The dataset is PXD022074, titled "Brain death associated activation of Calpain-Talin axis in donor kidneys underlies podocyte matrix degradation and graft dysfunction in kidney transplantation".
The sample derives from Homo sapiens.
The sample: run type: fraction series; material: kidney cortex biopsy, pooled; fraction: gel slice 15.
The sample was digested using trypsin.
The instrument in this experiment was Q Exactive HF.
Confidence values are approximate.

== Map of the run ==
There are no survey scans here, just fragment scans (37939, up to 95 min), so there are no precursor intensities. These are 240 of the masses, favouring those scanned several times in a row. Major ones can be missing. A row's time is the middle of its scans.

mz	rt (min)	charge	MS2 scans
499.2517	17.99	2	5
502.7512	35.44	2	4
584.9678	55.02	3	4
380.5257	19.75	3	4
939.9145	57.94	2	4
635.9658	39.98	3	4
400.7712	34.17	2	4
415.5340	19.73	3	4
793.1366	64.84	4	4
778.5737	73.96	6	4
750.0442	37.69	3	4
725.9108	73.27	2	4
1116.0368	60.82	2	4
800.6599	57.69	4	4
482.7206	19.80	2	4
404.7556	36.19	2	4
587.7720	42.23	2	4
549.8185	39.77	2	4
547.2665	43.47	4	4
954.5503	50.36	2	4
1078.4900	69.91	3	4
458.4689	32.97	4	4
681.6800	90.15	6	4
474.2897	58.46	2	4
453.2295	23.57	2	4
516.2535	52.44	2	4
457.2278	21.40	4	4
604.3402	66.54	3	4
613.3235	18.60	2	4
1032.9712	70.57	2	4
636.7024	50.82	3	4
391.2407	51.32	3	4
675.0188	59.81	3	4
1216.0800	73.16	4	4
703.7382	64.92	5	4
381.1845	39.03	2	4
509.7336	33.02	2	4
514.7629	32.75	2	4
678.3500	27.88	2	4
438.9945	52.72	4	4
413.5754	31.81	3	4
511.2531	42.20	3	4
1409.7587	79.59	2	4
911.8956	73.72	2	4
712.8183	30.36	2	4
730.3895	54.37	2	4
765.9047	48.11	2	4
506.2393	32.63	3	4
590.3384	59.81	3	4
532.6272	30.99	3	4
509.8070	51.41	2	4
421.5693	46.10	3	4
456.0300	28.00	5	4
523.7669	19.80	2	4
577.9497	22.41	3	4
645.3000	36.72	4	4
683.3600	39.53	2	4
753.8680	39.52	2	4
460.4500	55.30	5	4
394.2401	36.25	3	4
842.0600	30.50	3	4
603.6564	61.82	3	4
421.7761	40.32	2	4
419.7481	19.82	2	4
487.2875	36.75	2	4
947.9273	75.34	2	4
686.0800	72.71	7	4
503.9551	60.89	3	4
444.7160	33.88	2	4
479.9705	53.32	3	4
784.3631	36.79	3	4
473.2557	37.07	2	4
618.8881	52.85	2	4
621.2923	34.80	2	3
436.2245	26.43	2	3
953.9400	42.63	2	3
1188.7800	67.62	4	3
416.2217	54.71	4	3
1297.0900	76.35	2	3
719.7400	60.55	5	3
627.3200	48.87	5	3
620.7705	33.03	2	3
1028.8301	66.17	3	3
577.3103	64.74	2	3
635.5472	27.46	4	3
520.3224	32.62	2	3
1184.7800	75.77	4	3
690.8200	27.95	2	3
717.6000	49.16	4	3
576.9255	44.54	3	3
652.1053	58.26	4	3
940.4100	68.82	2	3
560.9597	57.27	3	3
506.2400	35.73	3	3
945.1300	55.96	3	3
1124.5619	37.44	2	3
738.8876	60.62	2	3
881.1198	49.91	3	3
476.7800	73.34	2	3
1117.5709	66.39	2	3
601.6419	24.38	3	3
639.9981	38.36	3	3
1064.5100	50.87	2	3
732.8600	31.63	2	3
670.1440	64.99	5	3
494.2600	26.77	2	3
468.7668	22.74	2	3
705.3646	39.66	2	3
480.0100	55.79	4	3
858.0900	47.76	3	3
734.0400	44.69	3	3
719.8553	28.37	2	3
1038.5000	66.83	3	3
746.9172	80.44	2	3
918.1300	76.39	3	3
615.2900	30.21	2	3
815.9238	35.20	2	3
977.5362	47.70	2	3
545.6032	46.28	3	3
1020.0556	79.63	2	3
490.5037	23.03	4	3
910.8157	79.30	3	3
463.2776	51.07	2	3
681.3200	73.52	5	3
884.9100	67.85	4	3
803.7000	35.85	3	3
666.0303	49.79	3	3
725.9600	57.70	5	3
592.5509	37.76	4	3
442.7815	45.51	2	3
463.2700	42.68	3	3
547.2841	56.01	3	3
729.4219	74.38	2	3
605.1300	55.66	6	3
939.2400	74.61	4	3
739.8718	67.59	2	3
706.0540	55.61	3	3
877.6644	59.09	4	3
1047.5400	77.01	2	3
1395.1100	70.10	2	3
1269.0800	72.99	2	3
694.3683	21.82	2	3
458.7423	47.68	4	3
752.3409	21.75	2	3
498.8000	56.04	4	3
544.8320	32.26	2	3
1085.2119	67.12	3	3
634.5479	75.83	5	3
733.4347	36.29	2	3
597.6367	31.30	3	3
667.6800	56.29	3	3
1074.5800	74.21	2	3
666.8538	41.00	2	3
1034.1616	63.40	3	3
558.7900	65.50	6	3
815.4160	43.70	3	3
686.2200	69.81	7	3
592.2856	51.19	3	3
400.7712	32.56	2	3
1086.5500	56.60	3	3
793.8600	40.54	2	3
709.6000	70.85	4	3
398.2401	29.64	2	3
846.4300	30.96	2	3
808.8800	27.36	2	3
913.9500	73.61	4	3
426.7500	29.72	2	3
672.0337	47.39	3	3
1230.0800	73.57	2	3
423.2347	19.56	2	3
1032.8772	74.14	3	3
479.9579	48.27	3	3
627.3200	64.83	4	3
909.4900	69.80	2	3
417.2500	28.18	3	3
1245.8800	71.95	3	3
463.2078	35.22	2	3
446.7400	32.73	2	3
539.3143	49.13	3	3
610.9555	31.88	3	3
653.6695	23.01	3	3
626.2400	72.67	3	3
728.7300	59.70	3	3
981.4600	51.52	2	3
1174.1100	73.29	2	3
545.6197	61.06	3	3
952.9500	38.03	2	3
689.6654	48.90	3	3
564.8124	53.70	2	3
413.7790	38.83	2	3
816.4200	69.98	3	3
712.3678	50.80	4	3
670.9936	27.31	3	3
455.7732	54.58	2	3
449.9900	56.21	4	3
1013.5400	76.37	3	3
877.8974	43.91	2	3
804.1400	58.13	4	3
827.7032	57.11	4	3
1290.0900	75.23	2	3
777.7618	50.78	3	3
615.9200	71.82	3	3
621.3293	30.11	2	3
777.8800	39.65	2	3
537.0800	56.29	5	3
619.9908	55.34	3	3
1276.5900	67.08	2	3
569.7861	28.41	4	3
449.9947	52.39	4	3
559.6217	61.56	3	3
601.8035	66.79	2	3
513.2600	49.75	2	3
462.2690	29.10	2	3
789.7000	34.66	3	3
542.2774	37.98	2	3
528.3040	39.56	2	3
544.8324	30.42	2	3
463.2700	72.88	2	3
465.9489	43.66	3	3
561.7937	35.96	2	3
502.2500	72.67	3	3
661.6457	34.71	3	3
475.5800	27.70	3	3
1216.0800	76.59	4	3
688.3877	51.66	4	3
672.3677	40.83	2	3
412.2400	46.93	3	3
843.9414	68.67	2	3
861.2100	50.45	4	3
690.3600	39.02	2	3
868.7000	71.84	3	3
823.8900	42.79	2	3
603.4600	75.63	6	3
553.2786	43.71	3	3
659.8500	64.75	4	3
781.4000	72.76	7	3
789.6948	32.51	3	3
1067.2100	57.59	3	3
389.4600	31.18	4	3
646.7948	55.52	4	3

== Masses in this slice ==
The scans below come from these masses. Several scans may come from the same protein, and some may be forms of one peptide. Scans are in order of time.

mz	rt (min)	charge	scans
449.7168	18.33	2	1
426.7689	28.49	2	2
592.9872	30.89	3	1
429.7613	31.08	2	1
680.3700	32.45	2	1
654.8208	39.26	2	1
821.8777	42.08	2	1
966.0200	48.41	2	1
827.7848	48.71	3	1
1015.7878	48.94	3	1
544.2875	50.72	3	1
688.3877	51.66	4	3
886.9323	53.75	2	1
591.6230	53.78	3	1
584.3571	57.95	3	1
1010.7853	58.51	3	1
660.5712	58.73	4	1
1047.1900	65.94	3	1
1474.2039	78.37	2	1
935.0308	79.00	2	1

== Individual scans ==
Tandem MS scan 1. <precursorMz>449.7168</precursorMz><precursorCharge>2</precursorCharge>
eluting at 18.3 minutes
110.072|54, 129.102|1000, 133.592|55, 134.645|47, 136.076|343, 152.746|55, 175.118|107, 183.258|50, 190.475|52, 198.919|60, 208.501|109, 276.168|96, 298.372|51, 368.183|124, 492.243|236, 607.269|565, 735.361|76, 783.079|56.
Peak labels: 175.118 [y1], 276.168 [y2], 492.243 [y4], 607.269 [y5], 735.361 [y6], 368.183 [y6²⁺], 136.076 [Imm-Y]
Proposed sequence: YKDSETR
Assignment confidence: 99%

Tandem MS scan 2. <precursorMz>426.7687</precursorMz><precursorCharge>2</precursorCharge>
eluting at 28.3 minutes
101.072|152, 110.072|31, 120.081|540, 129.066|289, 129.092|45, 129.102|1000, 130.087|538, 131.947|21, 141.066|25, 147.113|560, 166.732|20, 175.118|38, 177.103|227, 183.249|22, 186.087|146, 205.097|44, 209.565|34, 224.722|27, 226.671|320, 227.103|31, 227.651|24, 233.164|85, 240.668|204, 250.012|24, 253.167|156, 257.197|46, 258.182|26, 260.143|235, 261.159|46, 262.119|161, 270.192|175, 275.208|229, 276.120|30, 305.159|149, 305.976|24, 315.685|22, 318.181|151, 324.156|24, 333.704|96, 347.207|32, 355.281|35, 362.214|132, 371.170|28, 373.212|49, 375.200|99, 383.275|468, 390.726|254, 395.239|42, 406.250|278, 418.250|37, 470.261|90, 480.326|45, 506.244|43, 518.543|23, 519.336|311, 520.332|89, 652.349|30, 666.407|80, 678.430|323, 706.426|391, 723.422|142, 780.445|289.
Peak labels: 147.113 [y1], 373.212 [y3], 470.261 [y4], 270.192 [b2], 383.275 [b3], 480.326 [b4], 240.668 [b4²⁺], 706.426 [b6], 129.102 [y1-H2O], 130.087 [y1-NH3], 253.167 [b2-NH3], 355.281 [a3], 678.430 [a6], 418.250 [parent-NH3²⁺], 324.156 [internal PPE]
Proposed sequence: LRLPPEK
Assignment confidence: 85%
Further peaks fit a co-eluting peptide: AGGFLMKK, charge 2, m/z 426.24; its peaks: 129.066 [b2], 186.087 [b3], 275.208 [y2], 406.250 [y3], 519.336 [y4], 723.422 [y6], 780.445 [y7]

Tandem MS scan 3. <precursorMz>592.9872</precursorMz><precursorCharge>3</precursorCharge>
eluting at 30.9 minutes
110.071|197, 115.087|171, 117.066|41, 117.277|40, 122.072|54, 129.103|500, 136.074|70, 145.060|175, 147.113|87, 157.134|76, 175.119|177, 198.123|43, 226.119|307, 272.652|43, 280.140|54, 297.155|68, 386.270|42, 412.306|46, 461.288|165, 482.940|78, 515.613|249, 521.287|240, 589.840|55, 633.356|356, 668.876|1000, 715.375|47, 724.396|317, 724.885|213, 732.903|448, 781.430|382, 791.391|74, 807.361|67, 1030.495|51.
Peak labels: 175.119 [y1], 461.288 [y8²⁺], 589.840 [y11²⁺], 633.356 [y12²⁺], 668.876 [y13²⁺], 732.903 [y14²⁺], 781.430 [y15²⁺], 521.287 [y15³⁺], 145.060 [b2], 724.396 [y14-NH3²⁺], 117.066 [a2], 198.123 [internal PQ-CO], 226.119 [internal PQ], 297.155 [internal APQ], 110.071 [Imm-H]
Proposed sequence: SGAPQASAADVVVVHGRR
Assignment confidence: 90%

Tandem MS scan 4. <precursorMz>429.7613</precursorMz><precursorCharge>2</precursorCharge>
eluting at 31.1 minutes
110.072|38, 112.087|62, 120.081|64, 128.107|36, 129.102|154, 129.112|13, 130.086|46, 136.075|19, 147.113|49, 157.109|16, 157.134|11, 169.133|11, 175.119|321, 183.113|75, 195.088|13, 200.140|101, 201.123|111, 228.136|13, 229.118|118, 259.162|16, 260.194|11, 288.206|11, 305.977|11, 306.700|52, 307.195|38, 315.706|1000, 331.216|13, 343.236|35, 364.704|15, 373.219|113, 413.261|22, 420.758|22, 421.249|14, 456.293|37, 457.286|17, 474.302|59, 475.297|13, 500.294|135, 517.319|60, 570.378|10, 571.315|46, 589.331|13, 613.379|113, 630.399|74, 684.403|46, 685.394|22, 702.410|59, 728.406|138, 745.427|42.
Peak labels: 175.119 [y1], 331.216 [y2], 517.319 [y4], 259.162 [y4²⁺], 630.399 [y5], 315.706 [y5²⁺], 745.427 [y6], 373.219 [y6²⁺], 229.118 [b2], 684.403 [b6], 157.109 [y1-H2O], 413.261 [y3-NH3], 500.294 [y4-NH3], 613.379 [y5-NH3], 306.700 [y5-H2O²⁺], 307.195 [y5-NH3²⁺], 728.406 [y6-NH3], 364.704 [y6-NH3²⁺], 201.123 [a2], 420.758 [parent-H2O²⁺], 421.249 [parent-NH3²⁺], 456.293 [internal LSVR], 112.087 [Imm-R-NH3], 129.112 [Imm-R]
Proposed sequence: LDLSVRR
Assignment confidence: 70%

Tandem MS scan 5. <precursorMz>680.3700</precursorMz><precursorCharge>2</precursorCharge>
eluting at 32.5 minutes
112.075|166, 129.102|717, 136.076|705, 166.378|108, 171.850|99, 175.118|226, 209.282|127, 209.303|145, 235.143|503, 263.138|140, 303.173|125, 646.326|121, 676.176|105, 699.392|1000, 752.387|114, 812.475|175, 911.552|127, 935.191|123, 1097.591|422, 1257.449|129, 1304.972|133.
Peak labels: 175.118 [y1], 303.173 [y2], 699.392 [y6], 812.475 [y7], 911.552 [y8], 1097.591 [y10], 263.138 [b2], 235.143 [a2], 136.076 [Imm-Y]
Proposed sequence: YVADVLPGKNQR
Assignment confidence: 99%

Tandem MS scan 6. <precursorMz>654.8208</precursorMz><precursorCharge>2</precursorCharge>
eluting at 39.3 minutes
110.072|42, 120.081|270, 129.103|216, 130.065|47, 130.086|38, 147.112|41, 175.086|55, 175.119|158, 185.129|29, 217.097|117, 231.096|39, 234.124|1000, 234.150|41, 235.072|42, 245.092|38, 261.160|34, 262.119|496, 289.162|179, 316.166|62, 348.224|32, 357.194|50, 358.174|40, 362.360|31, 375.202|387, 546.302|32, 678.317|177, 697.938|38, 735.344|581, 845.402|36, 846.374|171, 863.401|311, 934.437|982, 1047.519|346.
Peak labels: 175.119 [y1], 289.162 [y2], 678.317 [y5], 735.344 [y6], 863.401 [y7], 934.437 [y8], 1047.519 [y9], 262.119 [b2], 375.202 [b3], 846.374 [y7-NH3], 245.092 [b2-NH3], 357.194 [b3-H2O], 358.174 [b3-NH3], 234.124 [a2], 185.129 [internal IA], 261.160 [internal FI], 120.081 [Imm-F]
Proposed sequence: NFIAQGPYENR
Assignment confidence: 99%

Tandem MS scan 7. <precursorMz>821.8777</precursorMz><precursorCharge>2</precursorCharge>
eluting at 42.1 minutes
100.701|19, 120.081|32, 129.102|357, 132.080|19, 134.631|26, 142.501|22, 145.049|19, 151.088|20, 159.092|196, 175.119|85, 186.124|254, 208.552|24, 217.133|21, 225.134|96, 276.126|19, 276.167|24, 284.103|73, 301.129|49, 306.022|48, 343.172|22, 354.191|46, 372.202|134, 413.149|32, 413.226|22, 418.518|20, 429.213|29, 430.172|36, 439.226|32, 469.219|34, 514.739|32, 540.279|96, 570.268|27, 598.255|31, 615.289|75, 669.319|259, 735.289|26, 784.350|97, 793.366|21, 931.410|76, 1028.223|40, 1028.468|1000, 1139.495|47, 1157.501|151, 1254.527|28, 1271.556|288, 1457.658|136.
Peak labels: 175.119 [y1], 276.167 [y2], 439.226 [y3], 540.279 [y4], 669.319 [y5], 784.350 [y6], 931.410 [y7], 1028.468 [y8], 514.739 [y8²⁺], 1157.501 [y9], 1271.556 [y10], 793.366 [y12²⁺], 186.124 [b2], 372.202 [b3], 615.289 [b5], 1139.495 [y9-H2O], 1254.527 [y10-NH3], 354.191 [b3-H2O], 469.219 [b4-NH3], 598.255 [b5-NH3], 301.129 [internal WN], 430.172 [internal WNE], 120.081 [Imm-F], 159.092 [Imm-W]
Proposed sequence: GKWNEPFDETYTR
Assignment confidence: 99%

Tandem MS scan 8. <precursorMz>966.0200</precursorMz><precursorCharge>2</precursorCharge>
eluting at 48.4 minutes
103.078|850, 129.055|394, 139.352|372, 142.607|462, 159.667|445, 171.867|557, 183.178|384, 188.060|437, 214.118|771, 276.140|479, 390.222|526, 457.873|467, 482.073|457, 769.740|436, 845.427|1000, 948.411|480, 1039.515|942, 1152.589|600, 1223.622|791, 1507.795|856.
Peak labels: 845.427 [y8], 1039.515 [y10], 1152.589 [y11], 1223.622 [y12], 1507.795 [y16], 214.118 [b2]
Proposed sequence: VNPLGGAVALGHPLGC[Carbamidomethyl]TGAR[Methyl]
Assignment confidence: 35%

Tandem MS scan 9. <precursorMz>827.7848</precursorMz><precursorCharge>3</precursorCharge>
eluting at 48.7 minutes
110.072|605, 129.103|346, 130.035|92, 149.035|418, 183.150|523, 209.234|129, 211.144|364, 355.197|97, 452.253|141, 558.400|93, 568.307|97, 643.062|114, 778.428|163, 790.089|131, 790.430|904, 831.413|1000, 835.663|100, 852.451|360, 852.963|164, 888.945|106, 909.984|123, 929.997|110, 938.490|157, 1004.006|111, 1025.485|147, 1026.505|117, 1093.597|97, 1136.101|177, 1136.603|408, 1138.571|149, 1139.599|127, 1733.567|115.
Peak labels: 831.413 [y8], 1025.485 [y10], 1138.571 [y11], 852.451 [y18²⁺], 1136.101 [y23²⁺], 790.089 [y24³⁺], 211.144 [b2], 183.150 [a2], 355.197 [internal PEK], 568.307 [internal PEKVN], 110.072 [Imm-H], 1136.603 [y23²⁺ M+1]
Proposed sequence: LPPEKVNPLGGAVALGHPLGC[Carbamidomethyl]TGAR
Assignment confidence: 60%

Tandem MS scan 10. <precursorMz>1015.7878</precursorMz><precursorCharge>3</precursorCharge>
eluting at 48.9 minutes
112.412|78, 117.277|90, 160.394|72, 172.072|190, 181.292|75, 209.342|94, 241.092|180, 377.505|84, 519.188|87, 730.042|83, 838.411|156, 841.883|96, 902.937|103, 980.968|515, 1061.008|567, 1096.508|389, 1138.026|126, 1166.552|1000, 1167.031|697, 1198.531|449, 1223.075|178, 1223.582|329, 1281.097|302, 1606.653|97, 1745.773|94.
Peak labels: 838.411 [y16²⁺], 902.937 [y17²⁺], 980.968 [y19²⁺], 1061.008 [y20²⁺], 1096.508 [y21²⁺], 1198.531 [y23²⁺], 172.072 [b2], 241.092 [b3-H2O], 519.188 [b5-H2O]
Proposed sequence: NGSYDIGM[Oxidation]AC[Carbamidomethyl]GVESMSLADRGNPGNITSR
Assignment confidence: 90%

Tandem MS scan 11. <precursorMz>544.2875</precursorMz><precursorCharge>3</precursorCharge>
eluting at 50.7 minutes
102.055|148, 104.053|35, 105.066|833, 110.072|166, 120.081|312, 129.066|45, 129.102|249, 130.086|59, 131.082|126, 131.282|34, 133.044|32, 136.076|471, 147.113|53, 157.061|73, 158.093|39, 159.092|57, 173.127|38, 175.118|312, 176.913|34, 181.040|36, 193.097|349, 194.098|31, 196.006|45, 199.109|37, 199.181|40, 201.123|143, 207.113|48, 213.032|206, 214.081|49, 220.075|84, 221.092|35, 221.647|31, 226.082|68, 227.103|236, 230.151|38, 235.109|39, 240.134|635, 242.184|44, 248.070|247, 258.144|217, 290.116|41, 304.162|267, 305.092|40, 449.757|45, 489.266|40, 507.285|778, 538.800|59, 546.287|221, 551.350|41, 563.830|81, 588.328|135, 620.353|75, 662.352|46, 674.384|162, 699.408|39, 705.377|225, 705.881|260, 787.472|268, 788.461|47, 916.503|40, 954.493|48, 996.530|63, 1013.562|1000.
Peak labels: 175.118 [y1], 304.162 [y2], 546.287 [y4], 674.384 [y5], 787.472 [y6], 916.503 [y7], 1013.562 [y8], 507.285 [y8²⁺], 563.830 [y9²⁺], 248.070 [b2], 305.092 [b3], 158.093 [y1-NH3], 449.757 [y7-H2O²⁺], 996.530 [y8-NH3], 220.075 [a2], 240.134 [internal GSL-H2O], 258.144 [internal GSL], 102.055 [Imm-E], 133.044 [Imm-C(cam)]
Proposed sequence: SC[Carbamidomethyl]GSLLPELKLEER
Assignment confidence: 99%

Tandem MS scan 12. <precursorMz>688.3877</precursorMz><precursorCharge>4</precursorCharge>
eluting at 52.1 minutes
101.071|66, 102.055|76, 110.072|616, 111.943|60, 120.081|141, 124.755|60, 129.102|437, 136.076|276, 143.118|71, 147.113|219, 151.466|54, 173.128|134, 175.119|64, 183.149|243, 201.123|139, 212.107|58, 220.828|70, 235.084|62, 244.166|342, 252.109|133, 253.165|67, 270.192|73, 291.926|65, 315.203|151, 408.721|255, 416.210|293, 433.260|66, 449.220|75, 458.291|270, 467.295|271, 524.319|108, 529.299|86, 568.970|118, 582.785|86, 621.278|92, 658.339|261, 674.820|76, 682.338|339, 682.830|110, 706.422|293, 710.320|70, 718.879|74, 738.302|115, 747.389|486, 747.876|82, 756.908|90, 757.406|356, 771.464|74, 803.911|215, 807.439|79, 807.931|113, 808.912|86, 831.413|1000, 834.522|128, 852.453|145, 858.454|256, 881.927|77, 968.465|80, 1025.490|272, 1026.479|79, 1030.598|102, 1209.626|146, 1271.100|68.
Peak labels: 175.119 [y1], 621.278 [y6], 831.413 [y8], 416.210 [y8²⁺], 968.465 [y9], 1025.490 [y10], 1209.626 [y12], 718.879 [y15²⁺], 747.389 [y16²⁺], 852.453 [y18²⁺], 270.192 [b2], 706.422 [b6], 834.522 [b7], 467.295 [b8²⁺], 524.319 [b9²⁺], 771.464 [b15²⁺], 253.165 [b2-NH3], 458.291 [b8-H2O²⁺], 1030.598 [b9-NH3], 102.055 [Imm-E], 110.072 [Imm-H]
Proposed sequence: LRLPPEKVNPLGGAVALGHPLGC[Carbamidomethyl]TGAR
Assignment confidence: 99%

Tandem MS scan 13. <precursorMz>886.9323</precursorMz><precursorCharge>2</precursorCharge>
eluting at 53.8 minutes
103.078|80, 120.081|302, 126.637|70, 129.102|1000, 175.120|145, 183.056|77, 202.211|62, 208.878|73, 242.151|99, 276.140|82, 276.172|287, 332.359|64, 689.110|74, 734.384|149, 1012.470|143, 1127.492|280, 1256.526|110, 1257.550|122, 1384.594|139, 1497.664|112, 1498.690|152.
Peak labels: 175.120 [y1], 734.384 [y6], 1012.470 [y8], 1127.492 [y9], 1256.526 [y10], 1384.594 [y11], 1497.664 [y12], 276.172 [b2], 242.151 [internal LQ], 120.081 [Imm-F]
Proposed sequence: FKLQEDYDMESVLR
Assignment confidence: 99%

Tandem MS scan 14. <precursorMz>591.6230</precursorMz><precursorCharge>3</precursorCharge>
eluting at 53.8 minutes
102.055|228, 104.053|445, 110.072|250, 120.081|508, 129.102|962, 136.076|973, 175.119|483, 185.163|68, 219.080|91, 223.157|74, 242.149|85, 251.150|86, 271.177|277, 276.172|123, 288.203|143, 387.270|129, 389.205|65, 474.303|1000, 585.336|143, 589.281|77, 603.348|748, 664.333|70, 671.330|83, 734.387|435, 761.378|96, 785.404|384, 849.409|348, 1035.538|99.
The same neutral mass as scan 13, at another charge and at about the same time. Recurring here: scan 13's b2, y1 and y6.
Peak labels: 175.119 [y1], 288.203 [y2], 387.270 [y3], 474.303 [y4], 603.348 [y5], 734.387 [y6], 849.409 [y7], 276.172 [b2], 761.378 [b6], 271.177 [y2-NH3], 585.336 [y5-H2O], 242.149 [internal LQ], 102.055 [Imm-E], 104.053 [Imm-M], 120.081 [Imm-F], 136.076 [Imm-Y]
Proposed sequence: FKLQEDYDMESVLR
Assignment confidence: 99%

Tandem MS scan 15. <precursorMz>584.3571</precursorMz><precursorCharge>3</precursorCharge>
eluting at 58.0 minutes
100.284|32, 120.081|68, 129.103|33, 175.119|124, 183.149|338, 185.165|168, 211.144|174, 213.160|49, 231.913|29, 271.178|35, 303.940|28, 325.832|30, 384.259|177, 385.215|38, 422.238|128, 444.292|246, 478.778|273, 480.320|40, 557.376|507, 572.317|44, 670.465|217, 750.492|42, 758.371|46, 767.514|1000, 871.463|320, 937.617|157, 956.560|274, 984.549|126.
Peak labels: 175.119 [y1], 444.292 [y4], 557.376 [y5], 670.465 [y6], 767.514 [y7], 384.259 [y7²⁺], 937.617 [y9], 572.317 [b5], 871.463 [b8], 984.549 [b9], 271.178 [y2-NH3], 750.492 [y7-NH3], 183.149 [internal LP-CO], 185.165 [internal VL-CO], 211.144 [internal LP], 213.160 [internal VL], 480.320 [internal PILGV]
Proposed sequence: RSKAEELGLPILGVLR
Assignment confidence: 99%

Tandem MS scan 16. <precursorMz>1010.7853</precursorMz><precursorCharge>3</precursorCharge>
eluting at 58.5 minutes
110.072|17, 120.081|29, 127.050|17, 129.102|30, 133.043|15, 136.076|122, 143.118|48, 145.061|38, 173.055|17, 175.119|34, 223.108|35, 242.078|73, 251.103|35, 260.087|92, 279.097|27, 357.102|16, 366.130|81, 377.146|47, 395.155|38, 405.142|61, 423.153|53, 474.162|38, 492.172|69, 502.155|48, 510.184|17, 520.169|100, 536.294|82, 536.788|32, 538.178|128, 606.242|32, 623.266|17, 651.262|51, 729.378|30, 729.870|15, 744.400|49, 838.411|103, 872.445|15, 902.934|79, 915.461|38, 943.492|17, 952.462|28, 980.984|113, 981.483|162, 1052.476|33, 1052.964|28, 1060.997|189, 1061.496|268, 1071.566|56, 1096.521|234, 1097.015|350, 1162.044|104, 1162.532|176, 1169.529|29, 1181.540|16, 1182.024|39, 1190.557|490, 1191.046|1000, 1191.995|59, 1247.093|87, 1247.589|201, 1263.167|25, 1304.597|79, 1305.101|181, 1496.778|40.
Against scan 10, this peptide measures about 15.01 Da lighter. Shared peaks include that scan's y16²⁺, y17²⁺, y19²⁺, y20²⁺ and y21²⁺.
Peak labels: 175.119 [y1], 744.400 [y7], 915.461 [y9], 1071.566 [y10], 536.294 [y10²⁺], 729.378 [y14²⁺], 838.411 [y16²⁺], 902.934 [y17²⁺], 952.462 [y18²⁺], 980.984 [y19²⁺], 1060.997 [y20²⁺], 1096.521 [y21²⁺], 1162.044 [y22²⁺], 1190.557 [y23²⁺], 1247.093 [y24²⁺], 1304.597 [y25²⁺], 173.055 [b2], 260.087 [b3], 423.153 [b4], 538.178 [b5], 651.262 [b6], 1052.476 [y20-NH3²⁺], 1181.540 [y23-H2O²⁺], 1182.024 [y23-NH3²⁺], 242.078 [b3-H2O], 405.142 [b4-H2O], 520.169 [b5-H2O], 145.061 [a2], 395.155 [a4], 510.184 [a5], 623.266 [a6], 223.108 [internal SY-CO], 251.103 [internal SY], 279.097 [internal YD], 366.130 [internal SYD], 133.043 [Imm-C(cam)], 136.076 [Imm-Y], 981.483 [y19²⁺ M+1], 1061.496 [y20²⁺ M+1], 1097.015 [y21²⁺ M+1], 1247.589 [y24²⁺ M+1], 1305.101 [y25²⁺ M+1]
Proposed sequence: N[Deamidated]GSYDIGMAC[Carbamidomethyl]GVESMSLADRGNPGNITSR
Assignment confidence: 98%

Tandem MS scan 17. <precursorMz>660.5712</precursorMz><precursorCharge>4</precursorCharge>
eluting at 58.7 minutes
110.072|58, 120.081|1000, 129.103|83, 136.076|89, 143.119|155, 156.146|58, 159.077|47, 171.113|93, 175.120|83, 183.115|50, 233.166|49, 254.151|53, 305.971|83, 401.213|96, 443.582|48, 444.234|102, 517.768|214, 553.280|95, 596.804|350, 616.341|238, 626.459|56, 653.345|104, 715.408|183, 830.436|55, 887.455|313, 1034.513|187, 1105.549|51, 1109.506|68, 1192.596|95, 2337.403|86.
Peak labels: 175.120 [y1], 616.341 [y5], 1192.596 [y10], 596.804 [y10²⁺], 653.345 [y11²⁺], 120.081 [Imm-F], 136.076 [Imm-Y]
Proposed sequence: GFPGYM[Oxidation]YTDLATIYERAGRVEGR picked at isotope +1
Assignment confidence: 55%
Also possible: GFP[Oxidation]GYMYTDLATIYERAGRVEGR picked at isotope +1 [5%]
Same sequence; the site is what is uncertain.

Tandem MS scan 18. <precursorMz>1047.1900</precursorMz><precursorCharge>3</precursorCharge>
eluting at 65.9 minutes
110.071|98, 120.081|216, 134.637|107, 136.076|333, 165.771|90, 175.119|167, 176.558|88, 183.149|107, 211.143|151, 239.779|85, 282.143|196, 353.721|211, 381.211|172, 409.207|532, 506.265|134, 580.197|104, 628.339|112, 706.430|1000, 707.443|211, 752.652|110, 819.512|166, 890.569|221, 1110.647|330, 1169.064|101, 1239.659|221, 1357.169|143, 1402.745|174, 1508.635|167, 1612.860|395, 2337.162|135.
Peak labels: 175.119 [y1], 1402.745 [b12], 2337.162 [b19], 1169.064 [b19²⁺], 120.081 [Imm-F]
Proposed sequence: IVFLEEASQQEKLAKEWC[Carbamidomethyl]FKPC[Carbamidomethyl]EIR picked at isotope +1
Assignment confidence: 35%

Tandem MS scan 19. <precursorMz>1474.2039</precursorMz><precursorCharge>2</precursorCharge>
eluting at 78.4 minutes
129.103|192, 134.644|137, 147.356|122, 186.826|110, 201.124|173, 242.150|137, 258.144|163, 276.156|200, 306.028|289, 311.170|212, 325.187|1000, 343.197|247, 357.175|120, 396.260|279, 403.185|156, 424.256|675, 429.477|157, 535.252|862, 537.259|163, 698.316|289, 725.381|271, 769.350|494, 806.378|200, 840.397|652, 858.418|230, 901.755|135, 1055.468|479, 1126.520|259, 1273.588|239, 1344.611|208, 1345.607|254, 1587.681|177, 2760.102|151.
Peak labels: 276.156 [y2], 535.252 [y4], 698.316 [y5], 769.350 [y6], 840.397 [y7], 1055.468 [y9], 1126.520 [y10], 1273.588 [y11], 1344.611 [y12], 1587.681 [y14], 242.150 [b3], 343.197 [b4], 858.418 [b9], 129.103 [y1-H2O], 258.144 [y2-H2O], 325.187 [b4-H2O], 424.256 [b5-H2O], 725.381 [b8-H2O], 201.124 [internal TV], 357.175 [internal EIN], 1345.607 [y12 M+1]
Proposed sequence: AGLTVSDVDIFEINEAFASQAAYC[Carbamidomethyl]VEK
Assignment confidence: 99%

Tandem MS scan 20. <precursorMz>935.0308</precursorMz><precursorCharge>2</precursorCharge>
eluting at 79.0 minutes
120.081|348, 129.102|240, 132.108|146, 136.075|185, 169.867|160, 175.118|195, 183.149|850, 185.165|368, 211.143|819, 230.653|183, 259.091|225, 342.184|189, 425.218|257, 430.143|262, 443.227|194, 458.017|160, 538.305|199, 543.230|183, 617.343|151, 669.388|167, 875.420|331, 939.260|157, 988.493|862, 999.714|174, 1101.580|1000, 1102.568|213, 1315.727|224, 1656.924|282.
Peak labels: 175.118 [y1], 617.343 [y6], 875.420 [y8], 988.493 [y9], 1101.580 [y10], 1315.727 [y12], 1656.924 [y15], 185.165 [a2], 342.184 [internal PIM]
Proposed sequence: LVPIMTILLEELNASGR
Assignment confidence: 90%

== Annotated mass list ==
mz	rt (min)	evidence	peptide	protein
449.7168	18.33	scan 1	YKDSETR	CRELD1
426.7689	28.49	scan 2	LRLPPEK	ACAA1
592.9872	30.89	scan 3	SGAPQASAADVVVVHGRR	ACAA1
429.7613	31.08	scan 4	LDLSVRR (uncertain)	LRPPRC (or a close relative), if the peptide is right
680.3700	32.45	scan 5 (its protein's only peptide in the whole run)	YVADVLPGKNQR	BSPRY (rests on one peptide)
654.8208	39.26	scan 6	NFIAQGPYENR	ATP6V1B2
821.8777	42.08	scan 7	GKWNEPFDETYTR	SERPINB9
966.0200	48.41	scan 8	VNPLGGAVALGHPLGC[Carbamidomethyl]TGAR[Methyl] (only a guess)	ACAA1, if the peptide is right
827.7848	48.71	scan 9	LPPEKVNPLGGAVALGHPLGC[Carbamidomethyl]TGAR (uncertain)	ACAA1, if the peptide is right
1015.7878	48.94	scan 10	NGSYDIGM[Oxidation]AC[Carbamidomethyl]GVESMSLADRGNPGNITSR	ACAA1
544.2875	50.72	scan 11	SC[Carbamidomethyl]GSLLPELKLEER	LRPPRC
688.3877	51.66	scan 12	LRLPPEKVNPLGGAVALGHPLGC[Carbamidomethyl]TGAR	ACAA1
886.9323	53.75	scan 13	FKLQEDYDMESVLR	SERPINB9
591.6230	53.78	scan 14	FKLQEDYDMESVLR	SERPINB9
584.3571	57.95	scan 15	RSKAEELGLPILGVLR	ACAA1
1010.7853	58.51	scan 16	N[Deamidated]GSYDIGMAC[Carbamidomethyl]GVESMSLADRGNPGNITSR	ACAA1
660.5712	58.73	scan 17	GFPGYM[Oxidation]YTDLATIYERAGRVEGR picked at isotope +1 (uncertain)	ATP6V1B2 (or a close relative), if the peptide is right
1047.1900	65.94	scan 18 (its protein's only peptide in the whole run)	IVFLEEASQQEKLAKEWC[Carbamidomethyl]FKPC[Carbamidomethyl]EIR picked at isotope +1 (only a guess)	GDA, if the peptide is right (rests on one peptide)
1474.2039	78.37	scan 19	AGLTVSDVDIFEINEAFASQAAYC[Carbamidomethyl]VEK	ACAA1
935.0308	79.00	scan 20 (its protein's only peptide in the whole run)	LVPIMTILLEELNASGR	NPRL2 (rests on one peptide)

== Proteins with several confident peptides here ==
- Scans 2, 3, 10, 12, 15, 16 and 19: 6 peptides of 3-ketoacyl-CoA thiolase, peroxisomal (ACAA1, P09110). These scans cover residues 28-45, 139-167, 290-305 and 332-385 of its 424 residues. Scans 8 and 9 may belong here too.
- Scans 7, 13 and 14: 2 peptides of Serpin B9 (SERPINB9, P50453). These scans cover residues 169-181 and 272-285 of its 376 residues.